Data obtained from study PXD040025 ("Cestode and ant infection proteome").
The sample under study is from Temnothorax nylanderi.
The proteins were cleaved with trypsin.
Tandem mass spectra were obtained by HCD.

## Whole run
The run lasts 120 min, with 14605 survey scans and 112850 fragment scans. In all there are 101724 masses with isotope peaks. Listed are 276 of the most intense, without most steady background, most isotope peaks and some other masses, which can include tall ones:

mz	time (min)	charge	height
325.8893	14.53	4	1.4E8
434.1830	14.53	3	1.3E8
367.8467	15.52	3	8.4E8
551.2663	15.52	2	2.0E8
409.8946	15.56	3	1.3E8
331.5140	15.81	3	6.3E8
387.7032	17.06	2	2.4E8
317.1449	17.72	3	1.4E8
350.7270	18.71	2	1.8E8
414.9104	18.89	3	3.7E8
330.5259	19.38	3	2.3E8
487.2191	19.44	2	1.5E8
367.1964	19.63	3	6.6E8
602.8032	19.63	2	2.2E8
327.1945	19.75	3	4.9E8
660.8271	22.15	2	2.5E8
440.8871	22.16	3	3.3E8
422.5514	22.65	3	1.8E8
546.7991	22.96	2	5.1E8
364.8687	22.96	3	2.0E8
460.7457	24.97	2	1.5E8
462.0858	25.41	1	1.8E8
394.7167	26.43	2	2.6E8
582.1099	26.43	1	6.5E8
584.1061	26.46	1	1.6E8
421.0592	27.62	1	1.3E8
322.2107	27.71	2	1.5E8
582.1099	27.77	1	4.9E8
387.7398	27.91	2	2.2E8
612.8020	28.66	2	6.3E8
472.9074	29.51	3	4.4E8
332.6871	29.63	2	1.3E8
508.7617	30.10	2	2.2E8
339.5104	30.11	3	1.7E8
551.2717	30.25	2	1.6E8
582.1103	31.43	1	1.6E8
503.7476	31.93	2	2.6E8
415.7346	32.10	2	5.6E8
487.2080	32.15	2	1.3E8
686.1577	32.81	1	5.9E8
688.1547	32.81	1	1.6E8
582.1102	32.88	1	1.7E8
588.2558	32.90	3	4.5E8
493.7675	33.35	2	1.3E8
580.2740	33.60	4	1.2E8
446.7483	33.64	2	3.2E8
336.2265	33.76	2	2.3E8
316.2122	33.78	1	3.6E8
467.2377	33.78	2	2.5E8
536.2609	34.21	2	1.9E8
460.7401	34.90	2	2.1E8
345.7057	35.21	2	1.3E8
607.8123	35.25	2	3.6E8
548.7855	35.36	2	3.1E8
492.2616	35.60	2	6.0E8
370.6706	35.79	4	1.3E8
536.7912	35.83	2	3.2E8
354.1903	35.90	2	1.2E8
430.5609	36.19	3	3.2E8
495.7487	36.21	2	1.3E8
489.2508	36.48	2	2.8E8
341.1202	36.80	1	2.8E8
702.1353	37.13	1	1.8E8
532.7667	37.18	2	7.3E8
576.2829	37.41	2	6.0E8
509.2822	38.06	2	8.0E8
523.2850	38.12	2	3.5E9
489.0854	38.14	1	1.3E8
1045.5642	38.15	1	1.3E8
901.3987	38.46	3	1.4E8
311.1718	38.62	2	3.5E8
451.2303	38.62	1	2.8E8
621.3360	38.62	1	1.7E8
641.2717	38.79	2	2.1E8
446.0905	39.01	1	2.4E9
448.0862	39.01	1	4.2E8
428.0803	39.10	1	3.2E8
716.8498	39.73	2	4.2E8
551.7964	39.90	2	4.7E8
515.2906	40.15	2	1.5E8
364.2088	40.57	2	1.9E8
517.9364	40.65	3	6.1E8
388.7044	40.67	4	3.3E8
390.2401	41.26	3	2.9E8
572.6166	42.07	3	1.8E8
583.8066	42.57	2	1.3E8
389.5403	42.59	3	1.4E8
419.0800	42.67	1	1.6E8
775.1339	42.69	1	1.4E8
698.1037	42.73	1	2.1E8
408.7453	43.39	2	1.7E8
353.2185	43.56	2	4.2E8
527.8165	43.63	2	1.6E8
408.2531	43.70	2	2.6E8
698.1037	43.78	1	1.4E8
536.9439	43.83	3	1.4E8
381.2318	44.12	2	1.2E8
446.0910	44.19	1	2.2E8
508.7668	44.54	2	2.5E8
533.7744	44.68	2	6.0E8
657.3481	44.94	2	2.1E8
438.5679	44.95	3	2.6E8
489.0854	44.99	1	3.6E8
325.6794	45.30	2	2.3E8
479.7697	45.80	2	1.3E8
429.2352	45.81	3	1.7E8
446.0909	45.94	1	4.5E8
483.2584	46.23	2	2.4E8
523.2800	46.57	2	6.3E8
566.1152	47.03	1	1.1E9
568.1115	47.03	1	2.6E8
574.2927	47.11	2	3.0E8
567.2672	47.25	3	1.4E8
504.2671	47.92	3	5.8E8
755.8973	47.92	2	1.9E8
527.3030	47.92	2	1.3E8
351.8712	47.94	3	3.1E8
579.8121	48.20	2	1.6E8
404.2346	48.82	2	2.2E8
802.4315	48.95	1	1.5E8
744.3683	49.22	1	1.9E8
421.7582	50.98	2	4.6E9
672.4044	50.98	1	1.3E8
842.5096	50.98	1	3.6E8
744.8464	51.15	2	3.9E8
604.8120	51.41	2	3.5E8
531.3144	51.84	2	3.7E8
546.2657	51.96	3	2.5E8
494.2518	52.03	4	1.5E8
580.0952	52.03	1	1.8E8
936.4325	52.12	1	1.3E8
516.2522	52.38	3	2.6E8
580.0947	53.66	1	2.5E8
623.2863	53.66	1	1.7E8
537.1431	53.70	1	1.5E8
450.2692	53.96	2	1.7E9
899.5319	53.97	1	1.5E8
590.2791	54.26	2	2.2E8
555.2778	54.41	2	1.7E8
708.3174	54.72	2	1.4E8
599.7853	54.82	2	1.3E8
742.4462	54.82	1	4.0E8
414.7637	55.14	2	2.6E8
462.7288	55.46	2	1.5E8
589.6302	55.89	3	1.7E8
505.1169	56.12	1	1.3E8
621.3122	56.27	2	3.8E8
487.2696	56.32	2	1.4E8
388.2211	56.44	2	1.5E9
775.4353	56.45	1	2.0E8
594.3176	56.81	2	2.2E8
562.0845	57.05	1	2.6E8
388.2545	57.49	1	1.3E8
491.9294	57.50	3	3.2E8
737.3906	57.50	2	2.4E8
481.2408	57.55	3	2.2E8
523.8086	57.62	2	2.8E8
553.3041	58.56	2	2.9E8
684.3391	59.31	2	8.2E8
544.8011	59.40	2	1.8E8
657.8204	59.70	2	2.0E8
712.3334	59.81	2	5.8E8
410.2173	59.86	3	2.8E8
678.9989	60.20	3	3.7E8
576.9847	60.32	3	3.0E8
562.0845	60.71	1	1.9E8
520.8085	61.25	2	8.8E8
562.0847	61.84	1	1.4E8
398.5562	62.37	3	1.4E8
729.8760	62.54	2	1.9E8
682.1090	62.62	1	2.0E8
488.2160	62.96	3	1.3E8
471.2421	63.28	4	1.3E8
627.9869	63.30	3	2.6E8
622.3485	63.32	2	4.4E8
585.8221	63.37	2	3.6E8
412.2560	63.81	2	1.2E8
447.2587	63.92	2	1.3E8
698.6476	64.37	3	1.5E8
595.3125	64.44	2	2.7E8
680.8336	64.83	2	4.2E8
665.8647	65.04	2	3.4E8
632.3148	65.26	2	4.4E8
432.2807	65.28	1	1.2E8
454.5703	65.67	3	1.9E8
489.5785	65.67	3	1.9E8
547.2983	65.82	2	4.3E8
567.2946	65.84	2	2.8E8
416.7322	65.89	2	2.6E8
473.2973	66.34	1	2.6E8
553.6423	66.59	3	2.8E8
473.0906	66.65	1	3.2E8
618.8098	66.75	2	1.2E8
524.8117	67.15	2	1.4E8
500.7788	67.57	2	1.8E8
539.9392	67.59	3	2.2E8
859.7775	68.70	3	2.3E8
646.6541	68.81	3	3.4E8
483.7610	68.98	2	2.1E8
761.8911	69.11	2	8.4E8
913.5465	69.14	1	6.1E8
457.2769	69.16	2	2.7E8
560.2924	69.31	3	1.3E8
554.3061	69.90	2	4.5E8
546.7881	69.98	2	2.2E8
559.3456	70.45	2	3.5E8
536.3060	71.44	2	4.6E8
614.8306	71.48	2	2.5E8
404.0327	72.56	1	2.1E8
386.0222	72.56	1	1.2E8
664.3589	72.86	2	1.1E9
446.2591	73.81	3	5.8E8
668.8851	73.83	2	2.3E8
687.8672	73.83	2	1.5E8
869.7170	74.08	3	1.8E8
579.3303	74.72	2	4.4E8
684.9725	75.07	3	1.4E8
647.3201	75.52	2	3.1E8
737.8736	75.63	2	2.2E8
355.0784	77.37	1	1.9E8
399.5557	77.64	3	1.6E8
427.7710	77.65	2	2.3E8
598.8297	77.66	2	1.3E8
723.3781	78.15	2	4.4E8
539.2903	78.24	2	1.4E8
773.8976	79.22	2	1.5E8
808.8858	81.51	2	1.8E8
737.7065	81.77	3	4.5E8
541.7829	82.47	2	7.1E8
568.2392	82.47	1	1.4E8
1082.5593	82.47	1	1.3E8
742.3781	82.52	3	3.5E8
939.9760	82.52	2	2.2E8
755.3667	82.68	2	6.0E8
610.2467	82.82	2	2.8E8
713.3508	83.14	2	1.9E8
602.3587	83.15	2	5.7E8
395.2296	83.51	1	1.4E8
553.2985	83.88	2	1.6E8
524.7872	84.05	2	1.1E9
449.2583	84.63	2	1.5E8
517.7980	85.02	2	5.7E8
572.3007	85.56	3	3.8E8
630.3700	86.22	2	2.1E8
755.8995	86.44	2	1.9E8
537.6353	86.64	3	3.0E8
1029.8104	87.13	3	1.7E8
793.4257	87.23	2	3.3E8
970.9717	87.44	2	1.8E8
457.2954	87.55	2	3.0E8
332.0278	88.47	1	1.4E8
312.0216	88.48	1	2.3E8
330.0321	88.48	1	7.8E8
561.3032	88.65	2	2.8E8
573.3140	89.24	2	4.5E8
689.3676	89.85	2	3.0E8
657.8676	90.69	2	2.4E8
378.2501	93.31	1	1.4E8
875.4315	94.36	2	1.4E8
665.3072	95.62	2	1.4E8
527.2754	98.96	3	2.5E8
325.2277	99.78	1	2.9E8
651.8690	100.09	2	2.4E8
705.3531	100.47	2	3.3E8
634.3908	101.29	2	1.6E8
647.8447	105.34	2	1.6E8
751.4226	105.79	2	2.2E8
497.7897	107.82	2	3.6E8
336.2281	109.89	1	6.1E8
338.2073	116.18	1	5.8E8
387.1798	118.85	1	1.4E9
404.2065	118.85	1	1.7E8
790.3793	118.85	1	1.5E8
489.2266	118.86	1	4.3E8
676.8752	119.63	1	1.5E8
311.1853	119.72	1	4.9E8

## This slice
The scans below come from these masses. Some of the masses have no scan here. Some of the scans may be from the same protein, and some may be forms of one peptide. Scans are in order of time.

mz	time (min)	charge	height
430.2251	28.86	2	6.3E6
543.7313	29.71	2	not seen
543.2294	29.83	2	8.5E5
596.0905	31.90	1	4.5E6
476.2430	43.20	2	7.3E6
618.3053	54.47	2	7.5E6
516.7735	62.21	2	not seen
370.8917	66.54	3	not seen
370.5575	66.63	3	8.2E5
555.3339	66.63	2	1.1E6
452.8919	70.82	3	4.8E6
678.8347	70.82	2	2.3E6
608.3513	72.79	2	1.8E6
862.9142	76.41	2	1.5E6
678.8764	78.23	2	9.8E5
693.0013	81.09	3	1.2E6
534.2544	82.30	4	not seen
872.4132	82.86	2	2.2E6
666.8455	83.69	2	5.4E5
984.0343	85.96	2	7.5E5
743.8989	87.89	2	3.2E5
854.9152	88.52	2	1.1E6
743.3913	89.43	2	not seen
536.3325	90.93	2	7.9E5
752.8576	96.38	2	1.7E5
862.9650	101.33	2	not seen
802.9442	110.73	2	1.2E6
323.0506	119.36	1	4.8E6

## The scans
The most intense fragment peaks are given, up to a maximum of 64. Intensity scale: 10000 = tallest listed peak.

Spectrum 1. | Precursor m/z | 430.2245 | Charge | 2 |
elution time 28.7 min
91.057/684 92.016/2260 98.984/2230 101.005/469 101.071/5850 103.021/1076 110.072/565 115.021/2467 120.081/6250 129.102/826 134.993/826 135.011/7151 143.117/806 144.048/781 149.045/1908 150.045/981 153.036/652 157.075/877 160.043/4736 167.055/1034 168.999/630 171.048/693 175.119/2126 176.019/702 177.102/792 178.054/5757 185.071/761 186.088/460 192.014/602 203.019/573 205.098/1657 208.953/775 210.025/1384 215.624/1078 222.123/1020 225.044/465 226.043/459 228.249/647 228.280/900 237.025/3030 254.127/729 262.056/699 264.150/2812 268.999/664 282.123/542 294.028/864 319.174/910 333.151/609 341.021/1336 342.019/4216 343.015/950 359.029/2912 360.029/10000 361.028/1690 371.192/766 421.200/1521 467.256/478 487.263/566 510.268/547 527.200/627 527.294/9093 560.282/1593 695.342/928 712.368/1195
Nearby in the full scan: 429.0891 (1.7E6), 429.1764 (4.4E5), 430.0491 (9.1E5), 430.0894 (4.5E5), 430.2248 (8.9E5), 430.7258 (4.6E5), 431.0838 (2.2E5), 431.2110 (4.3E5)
Best candidate: FGQPPTGR - confident, 98%
Source protein: Liver carboxylesterase 2-like (LOC112464387, A0A6J1R2T6, Temnothorax curvispinosus)
Peak labels: Q immonium = 101.071, F immonium = 120.081, y1 = 175.119, a2 = 177.102, b2 = 205.098, y4^2 = 215.624, y5^2 = 264.150, y6-H2O^2 = 319.174, b3 = 333.151, y5-NH3 = 510.268, y5 = 527.294, y7-NH3 = 695.342, y7 = 712.368

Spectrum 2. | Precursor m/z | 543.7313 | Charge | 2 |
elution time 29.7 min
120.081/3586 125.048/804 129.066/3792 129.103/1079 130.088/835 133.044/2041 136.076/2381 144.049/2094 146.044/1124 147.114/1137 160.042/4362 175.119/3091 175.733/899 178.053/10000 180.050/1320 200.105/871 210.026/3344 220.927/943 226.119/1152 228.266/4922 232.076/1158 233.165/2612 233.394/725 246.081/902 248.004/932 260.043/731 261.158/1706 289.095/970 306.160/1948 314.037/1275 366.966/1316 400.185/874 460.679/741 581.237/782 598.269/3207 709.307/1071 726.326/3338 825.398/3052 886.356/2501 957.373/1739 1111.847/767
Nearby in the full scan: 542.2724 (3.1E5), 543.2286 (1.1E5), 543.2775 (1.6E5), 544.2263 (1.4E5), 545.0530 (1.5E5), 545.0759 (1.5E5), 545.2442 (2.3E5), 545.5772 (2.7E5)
Best candidate: GAAC(cam)QYEMR isolated at M+1 - confident, 99%
Source protein: Liver carboxylesterase 2-like (LOC112464387, A0A6J1R2T6, Temnothorax curvispinosus)
Peak labels: b2 = 129.066, C(cam) immonium = 133.044, Y immonium = 136.076, y1 = 175.119, b3 = 200.105, y2 = 306.160, y4-NH3 = 581.237, y4 = 598.269, y5 = 726.326, y6 = 886.356

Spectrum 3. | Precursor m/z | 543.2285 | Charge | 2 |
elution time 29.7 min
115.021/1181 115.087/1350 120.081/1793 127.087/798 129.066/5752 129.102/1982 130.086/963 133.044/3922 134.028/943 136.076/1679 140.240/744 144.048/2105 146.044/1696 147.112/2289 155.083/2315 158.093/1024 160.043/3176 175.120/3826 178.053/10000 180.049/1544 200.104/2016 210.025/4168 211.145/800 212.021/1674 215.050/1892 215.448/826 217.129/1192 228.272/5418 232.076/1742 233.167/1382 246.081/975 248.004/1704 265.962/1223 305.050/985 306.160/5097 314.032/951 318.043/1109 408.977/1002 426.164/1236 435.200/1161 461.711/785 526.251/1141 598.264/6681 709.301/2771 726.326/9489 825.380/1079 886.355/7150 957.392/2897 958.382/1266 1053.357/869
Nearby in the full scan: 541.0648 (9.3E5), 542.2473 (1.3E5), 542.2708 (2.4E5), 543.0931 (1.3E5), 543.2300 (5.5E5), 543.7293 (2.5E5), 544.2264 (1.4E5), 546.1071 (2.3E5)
Best candidate: GAAC(cam)QYEMR - confident, 99%
Source protein: Liver carboxylesterase 2-like (LOC112464387, A0A6J1R2T6, Temnothorax curvispinosus)
Peak labels: b2 = 129.066, C(cam) immonium = 133.044, Y immonium = 136.076, y1-NH3 = 158.093, y1 = 175.120, b3 = 200.104, internal-AC(cam) = 232.076, y2 = 306.160, y3 = 435.200, y4 = 598.264, y5-NH3 = 709.301, y5 = 726.326, y6 = 886.355, y7 = 957.392

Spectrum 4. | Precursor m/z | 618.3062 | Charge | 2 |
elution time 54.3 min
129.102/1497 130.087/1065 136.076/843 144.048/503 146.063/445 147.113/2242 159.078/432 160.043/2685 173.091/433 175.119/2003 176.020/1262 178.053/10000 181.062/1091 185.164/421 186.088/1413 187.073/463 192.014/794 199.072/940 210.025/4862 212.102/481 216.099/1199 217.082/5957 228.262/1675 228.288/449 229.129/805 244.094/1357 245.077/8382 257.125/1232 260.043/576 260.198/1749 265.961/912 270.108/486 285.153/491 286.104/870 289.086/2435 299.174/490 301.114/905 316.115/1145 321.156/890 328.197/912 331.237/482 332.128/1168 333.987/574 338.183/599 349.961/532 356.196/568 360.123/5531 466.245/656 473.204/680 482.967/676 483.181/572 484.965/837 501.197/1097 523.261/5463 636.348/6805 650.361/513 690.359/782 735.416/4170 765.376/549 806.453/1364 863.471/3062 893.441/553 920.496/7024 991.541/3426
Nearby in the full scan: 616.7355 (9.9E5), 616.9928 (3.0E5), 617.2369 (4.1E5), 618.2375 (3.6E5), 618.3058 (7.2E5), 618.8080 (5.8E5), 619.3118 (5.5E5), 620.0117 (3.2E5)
Best candidate: DEAGGAVLGQYR - confident, 99%
Source protein: Liver carboxylesterase 2-like (LOC112464387, A0A6J1R2T6, Temnothorax curvispinosus)
Peak labels: Y immonium = 136.076, y1 = 175.119, internal-GQ = 186.088, a2 = 217.082, b2 = 245.077, internal-AGGA = 257.125, internal-LGQ = 299.174, b3 = 316.115, y2-NH3 = 321.156, y2 = 338.183, y3 = 466.245, b6-H2O = 483.181, b6 = 501.197, y4 = 523.261, y5 = 636.348, y6 = 735.416, y7 = 806.453, y8 = 863.471, y9 = 920.496, y10 = 991.541

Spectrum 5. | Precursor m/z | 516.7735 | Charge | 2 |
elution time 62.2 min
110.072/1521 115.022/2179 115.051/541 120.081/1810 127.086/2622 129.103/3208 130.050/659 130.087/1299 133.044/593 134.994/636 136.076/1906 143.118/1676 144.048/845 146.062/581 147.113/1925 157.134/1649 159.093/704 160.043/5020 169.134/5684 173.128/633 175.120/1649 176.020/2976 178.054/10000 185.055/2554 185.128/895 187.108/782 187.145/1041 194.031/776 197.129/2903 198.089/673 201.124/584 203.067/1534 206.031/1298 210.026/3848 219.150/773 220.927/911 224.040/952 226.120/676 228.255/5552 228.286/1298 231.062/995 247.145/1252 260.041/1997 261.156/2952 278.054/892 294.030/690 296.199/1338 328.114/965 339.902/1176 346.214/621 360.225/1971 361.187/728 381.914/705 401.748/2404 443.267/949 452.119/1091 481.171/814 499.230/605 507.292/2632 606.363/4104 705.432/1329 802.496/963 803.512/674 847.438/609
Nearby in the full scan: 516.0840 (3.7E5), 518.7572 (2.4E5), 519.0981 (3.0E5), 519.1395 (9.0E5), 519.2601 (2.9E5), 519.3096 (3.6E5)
Best candidate: DDPVVFVNK - confident, 99%
Source protein: Liver carboxylesterase 2-like (LOC112464387, A0A6J1R2T6, Temnothorax curvispinosus)
Peak labels: F immonium = 120.081, y1-H2O = 129.103, y1-NH3 = 130.087, y1 = 147.113, a2 = 203.067, b2 = 231.062, y2 = 261.156, internal-PVV = 296.199, b3 = 328.114, internal-VVF = 346.214, y3 = 360.225, internal-FVN = 361.187, y7^2 = 401.748, internal-PVVF = 443.267, y4 = 507.292, y5 = 606.363, y6 = 705.432

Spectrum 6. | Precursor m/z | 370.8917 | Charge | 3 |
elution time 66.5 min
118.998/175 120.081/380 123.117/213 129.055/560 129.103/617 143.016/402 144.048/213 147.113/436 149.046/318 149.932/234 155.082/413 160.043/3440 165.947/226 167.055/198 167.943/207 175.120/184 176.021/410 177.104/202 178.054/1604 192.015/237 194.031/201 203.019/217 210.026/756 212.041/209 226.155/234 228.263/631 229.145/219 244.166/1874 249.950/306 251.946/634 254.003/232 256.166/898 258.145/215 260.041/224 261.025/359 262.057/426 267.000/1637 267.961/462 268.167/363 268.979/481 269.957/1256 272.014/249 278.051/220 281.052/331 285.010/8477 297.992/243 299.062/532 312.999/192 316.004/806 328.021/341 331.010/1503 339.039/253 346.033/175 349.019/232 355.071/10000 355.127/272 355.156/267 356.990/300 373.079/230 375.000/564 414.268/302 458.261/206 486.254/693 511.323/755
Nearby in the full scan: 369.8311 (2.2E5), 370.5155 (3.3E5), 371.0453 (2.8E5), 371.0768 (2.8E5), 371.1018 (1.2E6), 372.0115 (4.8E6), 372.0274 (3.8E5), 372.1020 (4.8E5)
Best candidate: KEDLLPGLPK isolated at M+1 - likely, 80%; alternatively something else - unlikely, 20%
Source protein: UDP-glucuronosyltransferase (LOC112464076, A0A6J1R1D5, Temnothorax curvispinosus), if the peptide is right
Peak labels: y1-H2O = 129.103, y1 = 147.113, y2-H2O = 226.155, y2 = 244.166, y5^2 = 256.166, b2 = 258.145, b3-H2O = 355.156, y4 = 414.268, a4 = 458.261, b4 = 486.254, y5 = 511.323

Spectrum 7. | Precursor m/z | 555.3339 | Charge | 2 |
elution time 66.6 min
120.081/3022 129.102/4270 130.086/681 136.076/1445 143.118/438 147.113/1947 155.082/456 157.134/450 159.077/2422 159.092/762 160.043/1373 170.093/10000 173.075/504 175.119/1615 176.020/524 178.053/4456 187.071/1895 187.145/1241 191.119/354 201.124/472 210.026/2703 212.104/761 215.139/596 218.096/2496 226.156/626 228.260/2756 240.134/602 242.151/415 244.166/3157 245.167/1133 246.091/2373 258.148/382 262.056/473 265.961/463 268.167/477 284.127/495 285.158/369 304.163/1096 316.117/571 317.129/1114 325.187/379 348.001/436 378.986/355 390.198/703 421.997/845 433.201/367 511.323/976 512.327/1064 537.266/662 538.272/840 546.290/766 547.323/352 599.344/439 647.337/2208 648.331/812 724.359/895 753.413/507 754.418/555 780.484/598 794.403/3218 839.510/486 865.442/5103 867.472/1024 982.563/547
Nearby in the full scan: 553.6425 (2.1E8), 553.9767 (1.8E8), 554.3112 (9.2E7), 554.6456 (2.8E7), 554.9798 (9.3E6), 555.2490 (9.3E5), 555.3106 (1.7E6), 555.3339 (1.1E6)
Best candidate: KEDLLPGLPK - probable, 90%
Source protein: UDP-glucuronosyltransferase (LOC112464076, A0A6J1R1D5, Temnothorax curvispinosus)
Peak labels: y1-H2O = 129.102, y1-NH3 = 130.086, y1 = 147.113, y2-H2O = 226.156, b2-H2O = 240.134, y2 = 244.166, b2 = 258.148, y5 = 511.323, b5 = 599.344, b7 = 753.413

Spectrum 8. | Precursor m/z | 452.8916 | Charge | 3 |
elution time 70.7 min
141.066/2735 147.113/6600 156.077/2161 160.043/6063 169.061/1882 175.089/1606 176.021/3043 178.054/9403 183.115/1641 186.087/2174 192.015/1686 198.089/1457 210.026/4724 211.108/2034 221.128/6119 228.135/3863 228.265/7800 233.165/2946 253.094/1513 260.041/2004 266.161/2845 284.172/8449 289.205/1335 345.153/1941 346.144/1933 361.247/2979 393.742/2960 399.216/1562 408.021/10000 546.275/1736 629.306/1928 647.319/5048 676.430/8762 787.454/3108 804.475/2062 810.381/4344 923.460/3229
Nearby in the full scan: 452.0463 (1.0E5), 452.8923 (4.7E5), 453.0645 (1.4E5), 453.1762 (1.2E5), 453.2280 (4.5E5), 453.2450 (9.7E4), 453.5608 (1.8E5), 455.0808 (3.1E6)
Best candidate: ANTFLYTFDHK - confident, 99%
Source protein: Liver carboxylesterase 2-like (LOC112464387, A0A6J1R2T6, Temnothorax curvispinosus)
Peak labels: y1 = 147.113, b2-NH3 = 169.061, b2 = 186.087, y2-H2O = 266.161, y2 = 284.172, y4 = 546.275, y5-H2O = 629.306, y5 = 647.319, y6 = 810.381, y7 = 923.460

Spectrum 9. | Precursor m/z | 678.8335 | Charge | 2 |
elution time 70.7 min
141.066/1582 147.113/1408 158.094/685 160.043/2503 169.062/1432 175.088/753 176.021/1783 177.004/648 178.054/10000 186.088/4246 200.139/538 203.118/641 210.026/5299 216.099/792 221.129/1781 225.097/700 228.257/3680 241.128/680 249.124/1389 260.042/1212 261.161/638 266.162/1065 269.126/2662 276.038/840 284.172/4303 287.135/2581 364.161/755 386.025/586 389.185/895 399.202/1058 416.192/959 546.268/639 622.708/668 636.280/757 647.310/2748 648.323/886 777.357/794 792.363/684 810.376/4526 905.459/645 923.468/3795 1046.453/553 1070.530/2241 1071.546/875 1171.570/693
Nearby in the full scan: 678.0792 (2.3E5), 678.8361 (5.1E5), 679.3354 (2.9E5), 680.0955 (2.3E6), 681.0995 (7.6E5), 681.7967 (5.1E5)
Same neutral mass as scan 8, at another charge and at about the same time. Shared peaks include scan 8's b2, y1, y2, y4, y5, y6 and y7.
Best candidate: ANTFLYTFDHK - confident, 99%
Source protein: Liver carboxylesterase 2-like (LOC112464387, A0A6J1R2T6, Temnothorax curvispinosus)
Peak labels: y1 = 147.113, a2 = 158.094, b2-NH3 = 169.062, b2 = 186.088, internal-NT = 216.099, internal-TF-CO = 221.129, internal-TF = 249.124, internal-FL = 261.161, y2-H2O = 266.162, b3-H2O = 269.126, y2 = 284.172, b3 = 287.135, y3 = 399.202, b4-H2O = 416.192, y4 = 546.268, y5 = 647.310, y6-H2O = 792.363, y6 = 810.376, y7-H2O = 905.459, y7 = 923.468, y8 = 1070.530, y9 = 1171.570

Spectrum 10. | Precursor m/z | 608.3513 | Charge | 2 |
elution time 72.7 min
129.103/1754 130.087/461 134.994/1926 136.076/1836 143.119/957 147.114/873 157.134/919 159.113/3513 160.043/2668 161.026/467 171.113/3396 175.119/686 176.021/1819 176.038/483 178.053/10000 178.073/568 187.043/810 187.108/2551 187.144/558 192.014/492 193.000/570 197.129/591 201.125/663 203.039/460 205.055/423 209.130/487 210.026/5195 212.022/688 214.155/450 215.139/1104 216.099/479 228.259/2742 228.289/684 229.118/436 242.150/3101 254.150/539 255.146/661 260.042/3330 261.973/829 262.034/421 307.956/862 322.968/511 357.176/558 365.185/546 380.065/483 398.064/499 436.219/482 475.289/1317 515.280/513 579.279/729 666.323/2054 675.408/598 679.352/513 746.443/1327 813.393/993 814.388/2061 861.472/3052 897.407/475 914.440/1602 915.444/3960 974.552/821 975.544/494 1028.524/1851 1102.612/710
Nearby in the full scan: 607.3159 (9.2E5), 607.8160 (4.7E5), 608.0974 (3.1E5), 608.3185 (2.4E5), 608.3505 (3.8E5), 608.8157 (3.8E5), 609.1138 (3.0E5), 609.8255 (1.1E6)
Best candidate: LGALDATVNTLK - confident, 99%
Source protein: Protein disulfide-isomerase A6 homolog (LOC112455728, A0A6J1PUS1, Temnothorax curvispinosus)
Peak labels: y1-H2O = 129.103, y1-NH3 = 130.087, a2 = 143.119, y1 = 147.114, b2 = 171.113, a3 = 214.155, b3 = 242.150, y4 = 475.289, y6 = 675.408, y7 = 746.443, y8 = 861.472, y9 = 974.552, y11 = 1102.612

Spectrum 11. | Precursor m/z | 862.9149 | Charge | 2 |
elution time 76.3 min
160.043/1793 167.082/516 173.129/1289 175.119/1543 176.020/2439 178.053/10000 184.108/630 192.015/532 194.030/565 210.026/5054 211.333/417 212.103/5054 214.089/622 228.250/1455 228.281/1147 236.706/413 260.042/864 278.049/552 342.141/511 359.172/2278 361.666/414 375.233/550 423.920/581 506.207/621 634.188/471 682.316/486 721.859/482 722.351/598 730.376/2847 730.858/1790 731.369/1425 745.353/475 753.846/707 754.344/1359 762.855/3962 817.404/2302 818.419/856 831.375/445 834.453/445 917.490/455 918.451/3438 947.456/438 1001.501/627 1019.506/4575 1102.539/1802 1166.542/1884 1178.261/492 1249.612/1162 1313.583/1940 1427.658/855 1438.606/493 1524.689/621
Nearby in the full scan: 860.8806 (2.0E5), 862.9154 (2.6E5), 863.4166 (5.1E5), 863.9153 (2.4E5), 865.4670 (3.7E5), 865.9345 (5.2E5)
Best candidate: SLPNFM(ox)TTSPEESLR - confident, 99%
Source protein: Liver carboxylesterase 2-like (LOC112464387, A0A6J1R2T6, Temnothorax curvispinosus)
Peak labels: a2 = 173.129, y1 = 175.119, internal-PNF = 359.172, y3 = 375.233, internal-PNFM(ox) = 506.207, y6 = 730.376, y13-CH4SO^2 = 730.858, y13-H2O^2 = 753.846, y13-NH3^2 = 754.344, y13^2 = 762.855, y7 = 817.404, y8 = 918.451, y9-H2O = 1001.501, y9 = 1019.506, y10-CH4SO = 1102.539, y10 = 1166.542, y11-CH4SO = 1249.612, y11 = 1313.583, y12 = 1427.658, y13 = 1524.689

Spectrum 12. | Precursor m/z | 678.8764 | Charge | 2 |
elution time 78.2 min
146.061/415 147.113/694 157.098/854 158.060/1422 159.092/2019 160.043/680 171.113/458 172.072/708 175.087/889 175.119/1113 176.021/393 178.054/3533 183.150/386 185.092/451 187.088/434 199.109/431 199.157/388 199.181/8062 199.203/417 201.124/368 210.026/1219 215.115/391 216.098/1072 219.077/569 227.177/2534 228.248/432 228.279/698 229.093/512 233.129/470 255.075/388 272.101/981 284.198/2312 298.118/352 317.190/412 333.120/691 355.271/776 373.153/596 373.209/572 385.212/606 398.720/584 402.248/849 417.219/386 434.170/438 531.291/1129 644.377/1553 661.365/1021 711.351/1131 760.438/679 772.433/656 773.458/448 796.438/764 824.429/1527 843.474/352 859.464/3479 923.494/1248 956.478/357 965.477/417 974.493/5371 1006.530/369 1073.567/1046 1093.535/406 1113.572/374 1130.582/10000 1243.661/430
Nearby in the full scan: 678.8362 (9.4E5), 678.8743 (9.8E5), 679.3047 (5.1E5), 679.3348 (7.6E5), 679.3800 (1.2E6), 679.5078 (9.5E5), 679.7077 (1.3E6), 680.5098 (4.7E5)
Best candidate: LIGVDSQLENIR - confident, 99%
Source protein: Liver carboxylesterase 2-like (LOC112464387, A0A6J1R2T6, Temnothorax curvispinosus)
Peak labels: internal-GV = 157.098, internal-IG = 171.113, y1 = 175.119, a2 = 199.181, internal-SQ = 216.098, b2 = 227.177, b3 = 284.198, internal-IGVD = 385.212, y3 = 402.248, y4 = 531.291, y5 = 644.377, y6 = 772.433, y7 = 859.464, y8-H2O = 956.478, y8 = 974.493, y9 = 1073.567, y10 = 1130.582, y11 = 1243.661

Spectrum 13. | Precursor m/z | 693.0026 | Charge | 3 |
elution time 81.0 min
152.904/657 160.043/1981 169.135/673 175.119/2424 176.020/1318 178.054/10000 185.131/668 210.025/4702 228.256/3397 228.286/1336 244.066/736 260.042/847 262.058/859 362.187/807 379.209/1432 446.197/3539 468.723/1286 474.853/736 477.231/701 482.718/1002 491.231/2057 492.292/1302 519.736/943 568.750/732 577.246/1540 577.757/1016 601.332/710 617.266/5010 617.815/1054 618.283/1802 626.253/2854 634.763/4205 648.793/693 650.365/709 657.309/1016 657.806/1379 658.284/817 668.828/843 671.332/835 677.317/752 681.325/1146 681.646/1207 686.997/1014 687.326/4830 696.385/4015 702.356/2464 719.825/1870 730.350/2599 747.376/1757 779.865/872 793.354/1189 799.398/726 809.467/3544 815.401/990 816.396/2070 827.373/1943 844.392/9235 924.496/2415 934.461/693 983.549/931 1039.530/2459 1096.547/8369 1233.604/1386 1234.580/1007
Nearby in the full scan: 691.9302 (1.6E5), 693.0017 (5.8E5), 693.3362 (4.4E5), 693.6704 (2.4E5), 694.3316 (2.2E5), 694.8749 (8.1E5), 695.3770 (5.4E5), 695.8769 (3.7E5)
Best candidate: RSSDGNLNHGDDLGFIFGR - confident, 99%
Source protein: Liver carboxylesterase 2-like (LOC112464387, A0A6J1R2T6, Temnothorax curvispinosus)
Peak labels: y1 = 175.119, y3-NH3 = 362.187, y3 = 379.209, b4 = 446.197, b9-NH3^2 = 482.718, b9^2 = 491.231, y4 = 492.292, b10^2 = 519.736, b11^2 = 577.246, b6 = 617.266, b12-NH3^2 = 626.253, b12^2 = 634.763, p-H2O^3 = 686.997, p-NH3^3 = 687.326, y6 = 696.385, a7 = 702.356, b14^2 = 719.825, b7 = 730.350, b15^2 = 793.354, y7 = 809.467, y15^2 = 816.396, b8-NH3 = 827.373, b8 = 844.392, y8 = 924.496, y9 = 1039.530, y10 = 1096.547, y11 = 1233.604

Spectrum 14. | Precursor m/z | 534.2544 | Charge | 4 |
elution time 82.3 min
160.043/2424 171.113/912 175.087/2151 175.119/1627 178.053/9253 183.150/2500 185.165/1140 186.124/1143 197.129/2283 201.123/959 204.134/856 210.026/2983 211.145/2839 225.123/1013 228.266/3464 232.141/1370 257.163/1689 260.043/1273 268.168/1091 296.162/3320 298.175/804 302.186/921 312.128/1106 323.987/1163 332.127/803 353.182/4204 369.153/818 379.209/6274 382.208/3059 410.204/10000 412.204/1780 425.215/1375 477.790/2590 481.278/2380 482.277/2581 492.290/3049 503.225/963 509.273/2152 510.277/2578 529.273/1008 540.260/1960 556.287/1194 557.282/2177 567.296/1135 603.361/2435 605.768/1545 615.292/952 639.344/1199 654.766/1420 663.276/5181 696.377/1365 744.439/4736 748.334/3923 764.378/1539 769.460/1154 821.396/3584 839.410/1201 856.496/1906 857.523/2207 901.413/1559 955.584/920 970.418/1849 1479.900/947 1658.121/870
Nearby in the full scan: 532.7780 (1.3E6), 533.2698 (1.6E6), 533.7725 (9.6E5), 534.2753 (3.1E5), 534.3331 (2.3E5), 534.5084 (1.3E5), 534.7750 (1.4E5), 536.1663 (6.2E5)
Best candidate: (cam)-RSSDGNLNHGDDLGFIFGR - unlikely, 30%; alternatively something else - likely, 70%
Source protein: Liver carboxylesterase 2-like (LOC112464387, A0A6J1R2T6, Temnothorax curvispinosus), if the peptide is right
Peak labels: y1 = 175.119, y2 = 232.141, y3 = 379.209, y4 = 492.290, b4 = 503.225, y10-NH3^2 = 540.260, b11^2 = 605.768, b12-NH3^2 = 654.766, b12^2 = 663.276, y6 = 696.377, b14^2 = 748.334, b8 = 901.413

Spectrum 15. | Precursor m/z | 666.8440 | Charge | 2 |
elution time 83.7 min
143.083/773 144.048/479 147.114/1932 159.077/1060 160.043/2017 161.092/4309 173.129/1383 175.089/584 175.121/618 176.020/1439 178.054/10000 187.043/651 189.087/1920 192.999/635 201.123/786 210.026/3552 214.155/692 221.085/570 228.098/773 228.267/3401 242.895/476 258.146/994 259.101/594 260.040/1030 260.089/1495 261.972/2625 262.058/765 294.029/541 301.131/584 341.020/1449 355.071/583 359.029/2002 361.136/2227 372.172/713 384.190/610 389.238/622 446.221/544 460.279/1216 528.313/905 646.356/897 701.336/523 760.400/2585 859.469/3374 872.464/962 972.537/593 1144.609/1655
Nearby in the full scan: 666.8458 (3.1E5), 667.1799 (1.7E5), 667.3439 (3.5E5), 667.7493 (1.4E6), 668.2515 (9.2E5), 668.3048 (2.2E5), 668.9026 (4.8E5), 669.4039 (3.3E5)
Best candidate: TSGDIVNWALEK - confident, 99%
Source protein: Protein disulfide-isomerase A6 homolog (LOC112455728, A0A6J1PUS1, Temnothorax curvispinosus)
Peak labels: y1 = 147.114, a2 = 161.092, b2 = 189.087, b3-H2O = 228.098, y2-H2O = 258.146, internal-SGD = 260.089, b4 = 361.136, y3 = 389.238, y4 = 460.279, y5 = 646.356, y6 = 760.400, y7 = 859.469, y10 = 1144.609

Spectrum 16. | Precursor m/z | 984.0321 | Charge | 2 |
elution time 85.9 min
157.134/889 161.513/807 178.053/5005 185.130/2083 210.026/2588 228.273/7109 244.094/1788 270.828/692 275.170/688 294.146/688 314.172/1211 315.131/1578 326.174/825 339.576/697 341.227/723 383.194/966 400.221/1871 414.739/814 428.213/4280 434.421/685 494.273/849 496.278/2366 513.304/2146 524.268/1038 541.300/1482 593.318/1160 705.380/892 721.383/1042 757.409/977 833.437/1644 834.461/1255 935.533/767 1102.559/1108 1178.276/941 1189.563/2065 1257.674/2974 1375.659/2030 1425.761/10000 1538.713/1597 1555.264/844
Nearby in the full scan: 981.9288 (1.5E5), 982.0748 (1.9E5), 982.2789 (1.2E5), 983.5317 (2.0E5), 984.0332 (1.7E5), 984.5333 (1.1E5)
Best candidate: LAENIPAPEVVQITSEQK isolated at M+1 - probable, 90%
Source protein: Protein disulfide-isomerase A6 homolog (LOC112455728, A0A6J1PUS1, Temnothorax curvispinosus)
Peak labels: a2 = 157.134, b2 = 185.130, y2 = 275.170, b3 = 314.172, internal-AEN = 315.131, internal-PEV = 326.174, a4 = 400.221, b4 = 428.213, a5 = 513.304, b5-NH3 = 524.268, b5 = 541.300, y6 = 705.380, y7 = 833.437, y11 = 1257.674, y13 = 1425.761

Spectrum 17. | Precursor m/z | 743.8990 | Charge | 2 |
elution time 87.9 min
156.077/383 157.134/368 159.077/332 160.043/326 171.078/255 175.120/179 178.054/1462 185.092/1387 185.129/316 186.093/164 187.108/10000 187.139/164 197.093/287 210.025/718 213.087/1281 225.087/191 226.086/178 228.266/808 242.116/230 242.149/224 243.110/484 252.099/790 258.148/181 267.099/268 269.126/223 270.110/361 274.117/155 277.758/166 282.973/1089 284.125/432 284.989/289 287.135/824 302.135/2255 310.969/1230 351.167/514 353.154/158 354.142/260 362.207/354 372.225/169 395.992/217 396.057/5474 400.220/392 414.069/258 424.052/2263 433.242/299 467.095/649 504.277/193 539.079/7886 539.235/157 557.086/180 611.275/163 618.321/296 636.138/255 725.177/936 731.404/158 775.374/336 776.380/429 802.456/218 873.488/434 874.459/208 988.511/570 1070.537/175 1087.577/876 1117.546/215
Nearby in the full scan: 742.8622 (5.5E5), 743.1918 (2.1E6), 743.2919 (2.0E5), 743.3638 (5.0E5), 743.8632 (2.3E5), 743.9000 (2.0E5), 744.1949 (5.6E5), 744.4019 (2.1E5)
Best candidate: SAAGIVDAALNAASQK - probable, 90%
Source protein: Protein disulfide-isomerase A6 homolog (LOC112455728, A0A6J1PUS1, Temnothorax curvispinosus)
Peak labels: b2 = 159.077, y2-NH3 = 258.148, b4-H2O = 269.126, b4 = 287.135, y3 = 362.207, a5 = 372.225, b5 = 400.220, y4 = 433.242, y5 = 504.277, y6 = 618.321, y7 = 731.404, y8 = 802.456, y9 = 873.488, y10 = 988.511, y11-NH3 = 1070.537, y11 = 1087.577

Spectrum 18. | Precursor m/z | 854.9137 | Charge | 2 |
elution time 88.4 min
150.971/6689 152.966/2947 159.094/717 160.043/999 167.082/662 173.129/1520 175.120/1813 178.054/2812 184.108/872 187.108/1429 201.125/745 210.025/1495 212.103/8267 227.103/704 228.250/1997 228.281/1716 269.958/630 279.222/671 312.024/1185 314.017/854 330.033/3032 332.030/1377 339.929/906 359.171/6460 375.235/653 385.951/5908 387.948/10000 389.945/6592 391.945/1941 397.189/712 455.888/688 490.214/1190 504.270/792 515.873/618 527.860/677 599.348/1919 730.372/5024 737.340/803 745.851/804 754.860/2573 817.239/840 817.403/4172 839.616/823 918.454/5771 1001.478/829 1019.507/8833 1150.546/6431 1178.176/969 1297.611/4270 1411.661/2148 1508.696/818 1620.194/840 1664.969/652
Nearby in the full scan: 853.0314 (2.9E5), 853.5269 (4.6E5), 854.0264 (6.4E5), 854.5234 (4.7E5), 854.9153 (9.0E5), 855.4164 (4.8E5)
Compared with scan 11, the neutral mass is about 16.00 Da lighter. Recurring here: scan 11's y1, y3, y6, y7, y8 and y9. Moved by the same mass, divided by the ion's charge: scan 11's y10 to 1150.546, y12 to 1411.661, y13 to 1508.696, y13^2 to 754.860.
Best candidate: SLPNFMTTSPEESLR - confident, 99%
Source protein: Liver carboxylesterase 2-like (LOC112464387, A0A6J1R2T6, Temnothorax curvispinosus)
Peak labels: a2 = 173.129, y1 = 175.120, b2 = 201.125, internal-PNF = 359.171, y3 = 375.235, internal-PNFM = 490.214, y4 = 504.270, y6 = 730.372, y13-H2O^2 = 745.851, y13^2 = 754.860, y7 = 817.403, y8 = 918.454, y9-H2O = 1001.478, y9 = 1019.507, y10 = 1150.546, y11 = 1297.611, y12 = 1411.661, y13 = 1508.696

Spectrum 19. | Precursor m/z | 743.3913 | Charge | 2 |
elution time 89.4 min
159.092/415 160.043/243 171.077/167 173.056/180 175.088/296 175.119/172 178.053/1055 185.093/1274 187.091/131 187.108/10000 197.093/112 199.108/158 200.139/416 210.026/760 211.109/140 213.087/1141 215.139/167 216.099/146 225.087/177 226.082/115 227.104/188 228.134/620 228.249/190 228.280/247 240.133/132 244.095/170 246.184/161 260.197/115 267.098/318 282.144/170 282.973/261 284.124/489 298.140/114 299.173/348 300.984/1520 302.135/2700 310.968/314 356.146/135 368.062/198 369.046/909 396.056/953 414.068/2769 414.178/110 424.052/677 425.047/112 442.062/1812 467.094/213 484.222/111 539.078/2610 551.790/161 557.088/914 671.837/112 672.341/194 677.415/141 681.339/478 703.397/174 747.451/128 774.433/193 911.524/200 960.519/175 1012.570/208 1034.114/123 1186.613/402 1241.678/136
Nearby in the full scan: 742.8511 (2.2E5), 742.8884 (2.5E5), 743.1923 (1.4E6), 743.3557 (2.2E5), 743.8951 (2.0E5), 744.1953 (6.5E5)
Best candidate: NLAPEWAAAATELK isolated at M+1 - likely, 80%; alternatively something else - unlikely, 20%
Source protein: Protein disulfide-isomerase A6 homolog (LOC112455728, A0A6J1PUS1, Temnothorax curvispinosus), if the peptide is right
Peak labels: W immonium = 159.092, a2 = 200.139, b2-NH3 = 211.109, b2 = 228.134, y2 = 260.197, b3-NH3 = 282.144, b3 = 299.173, y7 = 703.397, y8 = 774.433, y9 = 960.519, y11 = 1186.613

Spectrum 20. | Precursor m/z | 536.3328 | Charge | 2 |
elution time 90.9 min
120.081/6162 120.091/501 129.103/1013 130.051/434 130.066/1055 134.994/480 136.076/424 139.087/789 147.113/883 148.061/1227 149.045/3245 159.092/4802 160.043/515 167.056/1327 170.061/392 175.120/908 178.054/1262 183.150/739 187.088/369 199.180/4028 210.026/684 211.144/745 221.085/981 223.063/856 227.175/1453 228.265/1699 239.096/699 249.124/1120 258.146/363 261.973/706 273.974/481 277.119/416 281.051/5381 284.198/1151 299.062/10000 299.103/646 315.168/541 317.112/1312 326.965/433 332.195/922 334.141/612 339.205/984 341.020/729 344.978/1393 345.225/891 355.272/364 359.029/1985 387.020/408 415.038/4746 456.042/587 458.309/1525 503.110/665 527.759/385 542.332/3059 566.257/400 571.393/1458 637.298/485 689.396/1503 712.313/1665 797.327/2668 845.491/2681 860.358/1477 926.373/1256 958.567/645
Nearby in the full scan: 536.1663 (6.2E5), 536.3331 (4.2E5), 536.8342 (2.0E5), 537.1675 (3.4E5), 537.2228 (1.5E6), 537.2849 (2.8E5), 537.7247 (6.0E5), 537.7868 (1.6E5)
Best candidate: ILGVFPLQGK - probable, 95%
Source protein: UDP-glucuronosyltransferase (LOC112464076, A0A6J1R1D5, Temnothorax curvispinosus)
Peak labels: F immonium = 120.081, y1-H2O = 129.103, y1 = 147.113, a2 = 199.180, b2 = 227.175, b3 = 284.198, y3-NH3 = 315.168, y3 = 332.195, internal-PLQ = 339.205, y5 = 542.332, y6 = 689.396, y8 = 845.491, y9 = 958.567

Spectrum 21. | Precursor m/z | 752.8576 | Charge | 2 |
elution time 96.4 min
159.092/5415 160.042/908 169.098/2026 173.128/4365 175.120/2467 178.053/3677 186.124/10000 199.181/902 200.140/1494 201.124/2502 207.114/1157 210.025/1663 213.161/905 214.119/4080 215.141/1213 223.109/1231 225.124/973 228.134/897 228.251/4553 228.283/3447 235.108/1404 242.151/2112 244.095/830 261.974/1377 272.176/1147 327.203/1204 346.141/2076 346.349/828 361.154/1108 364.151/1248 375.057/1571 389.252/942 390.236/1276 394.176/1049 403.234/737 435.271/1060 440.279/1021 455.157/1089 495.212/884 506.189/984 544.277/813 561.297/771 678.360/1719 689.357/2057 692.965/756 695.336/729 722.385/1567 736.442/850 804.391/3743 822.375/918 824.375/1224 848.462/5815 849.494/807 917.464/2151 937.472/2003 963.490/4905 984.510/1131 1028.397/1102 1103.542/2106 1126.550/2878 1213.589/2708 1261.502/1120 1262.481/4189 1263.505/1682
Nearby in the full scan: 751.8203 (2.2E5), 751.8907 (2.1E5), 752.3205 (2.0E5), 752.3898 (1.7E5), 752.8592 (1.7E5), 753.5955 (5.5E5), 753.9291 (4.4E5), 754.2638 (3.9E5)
Best candidate: GSFSYDGINEFLR - confident, 99%
Source protein: Protein disulfide-isomerase A6 homolog (LOC112455728, A0A6J1PUS1, Temnothorax curvispinosus)
Peak labels: y1 = 175.120, b4-H2O = 361.154, y3 = 435.271, y5 = 678.360, y7 = 848.462, y8 = 963.490, y9 = 1126.550, y10 = 1213.589

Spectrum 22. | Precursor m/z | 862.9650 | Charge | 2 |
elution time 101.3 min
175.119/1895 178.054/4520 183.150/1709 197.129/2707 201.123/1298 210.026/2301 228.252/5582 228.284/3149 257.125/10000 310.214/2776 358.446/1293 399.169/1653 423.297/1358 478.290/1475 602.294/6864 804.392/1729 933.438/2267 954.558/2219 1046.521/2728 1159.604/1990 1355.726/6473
Best candidate: GAQLPVIIETTPWDGK - probable, 90%
Source protein: Protein disulfide-isomerase A6 homolog (LOC112455728, A0A6J1PUS1, Temnothorax curvispinosus)
Peak labels: internal-PV = 197.129, b3 = 257.125, internal-LPV = 310.214, internal-PWD = 399.169, internal-LPVI = 423.297, y5 = 602.294, y7 = 804.392, y8 = 933.438, y9 = 1046.521, y10 = 1159.604, y12 = 1355.726

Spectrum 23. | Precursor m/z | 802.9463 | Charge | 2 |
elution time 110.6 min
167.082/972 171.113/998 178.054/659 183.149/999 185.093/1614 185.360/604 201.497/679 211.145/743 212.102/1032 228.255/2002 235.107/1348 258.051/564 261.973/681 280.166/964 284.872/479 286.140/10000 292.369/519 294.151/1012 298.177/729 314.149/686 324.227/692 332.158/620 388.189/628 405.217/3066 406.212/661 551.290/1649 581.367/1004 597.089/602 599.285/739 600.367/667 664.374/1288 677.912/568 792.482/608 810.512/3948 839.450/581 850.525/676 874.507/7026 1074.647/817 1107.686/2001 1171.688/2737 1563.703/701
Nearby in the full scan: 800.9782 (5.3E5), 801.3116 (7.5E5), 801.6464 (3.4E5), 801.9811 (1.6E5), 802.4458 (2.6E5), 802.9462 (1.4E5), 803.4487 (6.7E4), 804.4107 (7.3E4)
Best candidate: LGDFPSIPLLTGVM(ox)K isolated at M+1 - confident, 99%
Source protein: Liver carboxylesterase 2-like (LOC112464387, A0A6J1R2T6, Temnothorax curvispinosus)
Peak labels: internal-PS-H2O = 167.082, b2 = 171.113, internal-IP-CO = 183.149, internal-PS = 185.093, internal-IP = 211.145, internal-PSI-H2O = 280.166, b3 = 286.140, y2 = 294.151, internal-PSI = 298.177, internal-IPL = 324.227, y5 = 551.290, internal-PLLTGV = 581.367, b6-H2O = 599.285, y6 = 664.374, y8-CH4SO = 810.512, y8 = 874.507, y10 = 1074.647, y11-CH4SO = 1107.686, y11 = 1171.688

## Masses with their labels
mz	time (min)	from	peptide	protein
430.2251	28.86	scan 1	FGQPPTGR	Liver carboxylesterase 2-like (A0A6J1R2T6)
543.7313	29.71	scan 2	GAAC(cam)QYEMR isolated at M+1	Liver carboxylesterase 2-like (A0A6J1R2T6)
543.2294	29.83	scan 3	GAAC(cam)QYEMR	Liver carboxylesterase 2-like (A0A6J1R2T6)
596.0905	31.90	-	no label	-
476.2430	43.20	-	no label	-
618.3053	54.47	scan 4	DEAGGAVLGQYR	Liver carboxylesterase 2-like (A0A6J1R2T6)
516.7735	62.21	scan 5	DDPVVFVNK	Liver carboxylesterase 2-like (A0A6J1R2T6)
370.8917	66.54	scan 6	KEDLLPGLPK isolated at M+1 (uncertain)	UDP-glucuronosyltransferase (A0A6J1R1D5), if the peptide is right
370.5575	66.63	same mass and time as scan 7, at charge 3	KEDLLPGLPK	UDP-glucuronosyltransferase (A0A6J1R1D5)
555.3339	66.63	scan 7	KEDLLPGLPK	UDP-glucuronosyltransferase (A0A6J1R1D5)
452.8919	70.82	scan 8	ANTFLYTFDHK	Liver carboxylesterase 2-like (A0A6J1R2T6)
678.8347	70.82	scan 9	ANTFLYTFDHK	Liver carboxylesterase 2-like (A0A6J1R2T6)
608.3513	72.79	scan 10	LGALDATVNTLK	Protein disulfide-isomerase A6 homolog (A0A6J1PUS1)
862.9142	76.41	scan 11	SLPNFM(ox)TTSPEESLR	Liver carboxylesterase 2-like (A0A6J1R2T6)
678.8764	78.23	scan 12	LIGVDSQLENIR	Liver carboxylesterase 2-like (A0A6J1R2T6)
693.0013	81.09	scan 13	RSSDGNLNHGDDLGFIFGR	Liver carboxylesterase 2-like (A0A6J1R2T6)
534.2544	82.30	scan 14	(cam)-RSSDGNLNHGDDLGFIFGR (only a guess)	Liver carboxylesterase 2-like (A0A6J1R2T6), if the peptide is right
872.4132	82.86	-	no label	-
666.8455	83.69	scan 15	TSGDIVNWALEK	Protein disulfide-isomerase A6 homolog (A0A6J1PUS1)
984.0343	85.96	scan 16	LAENIPAPEVVQITSEQK isolated at M+1	Protein disulfide-isomerase A6 homolog (A0A6J1PUS1)
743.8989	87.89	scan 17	SAAGIVDAALNAASQK	Protein disulfide-isomerase A6 homolog (A0A6J1PUS1)
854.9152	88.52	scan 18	SLPNFMTTSPEESLR	Liver carboxylesterase 2-like (A0A6J1R2T6)
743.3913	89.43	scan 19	NLAPEWAAAATELK isolated at M+1 (uncertain)	Protein disulfide-isomerase A6 homolog (A0A6J1PUS1), if the peptide is right
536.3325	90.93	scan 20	ILGVFPLQGK	UDP-glucuronosyltransferase (A0A6J1R1D5)
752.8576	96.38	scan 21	GSFSYDGINEFLR	Protein disulfide-isomerase A6 homolog (A0A6J1PUS1)
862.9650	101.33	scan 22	GAQLPVIIETTPWDGK	Protein disulfide-isomerase A6 homolog (A0A6J1PUS1)
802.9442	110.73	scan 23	LGDFPSIPLLTGVM(ox)K isolated at M+1	Liver carboxylesterase 2-like (A0A6J1R2T6)
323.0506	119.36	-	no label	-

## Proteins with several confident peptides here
- Scans 1, 2, 3, 4, 5, 8, 9, 11, 12, 13, 18 and 23: 9 peptides of Liver carboxylesterase 2-like (LOC112464387, A0A6J1R2T6, Temnothorax curvispinosus). These scans cover residues 40-48, 73-80, 152-160, 297-308, 336-377, 460-470 and 490-508 of its 683 residues. Scan 14 may belong here too.
- Scans 7 and 20: 2 peptides of UDP-glucuronosyltransferase (LOC112464076, A0A6J1R1D5, Temnothorax curvispinosus). These scans cover residues 23-32 and 330-339 of its 475 residues. Scan 6 may belong here too.
- Scans 10, 15, 16, 17, 21 and 22: 6 peptides of Protein disulfide-isomerase A6 homolog (LOC112455728, A0A6J1PUS1, Temnothorax curvispinosus). These scans cover residues 126-141, 214-225, 258-287, 375-387 and 401-416 of its 439 residues. Scan 19 may belong here too.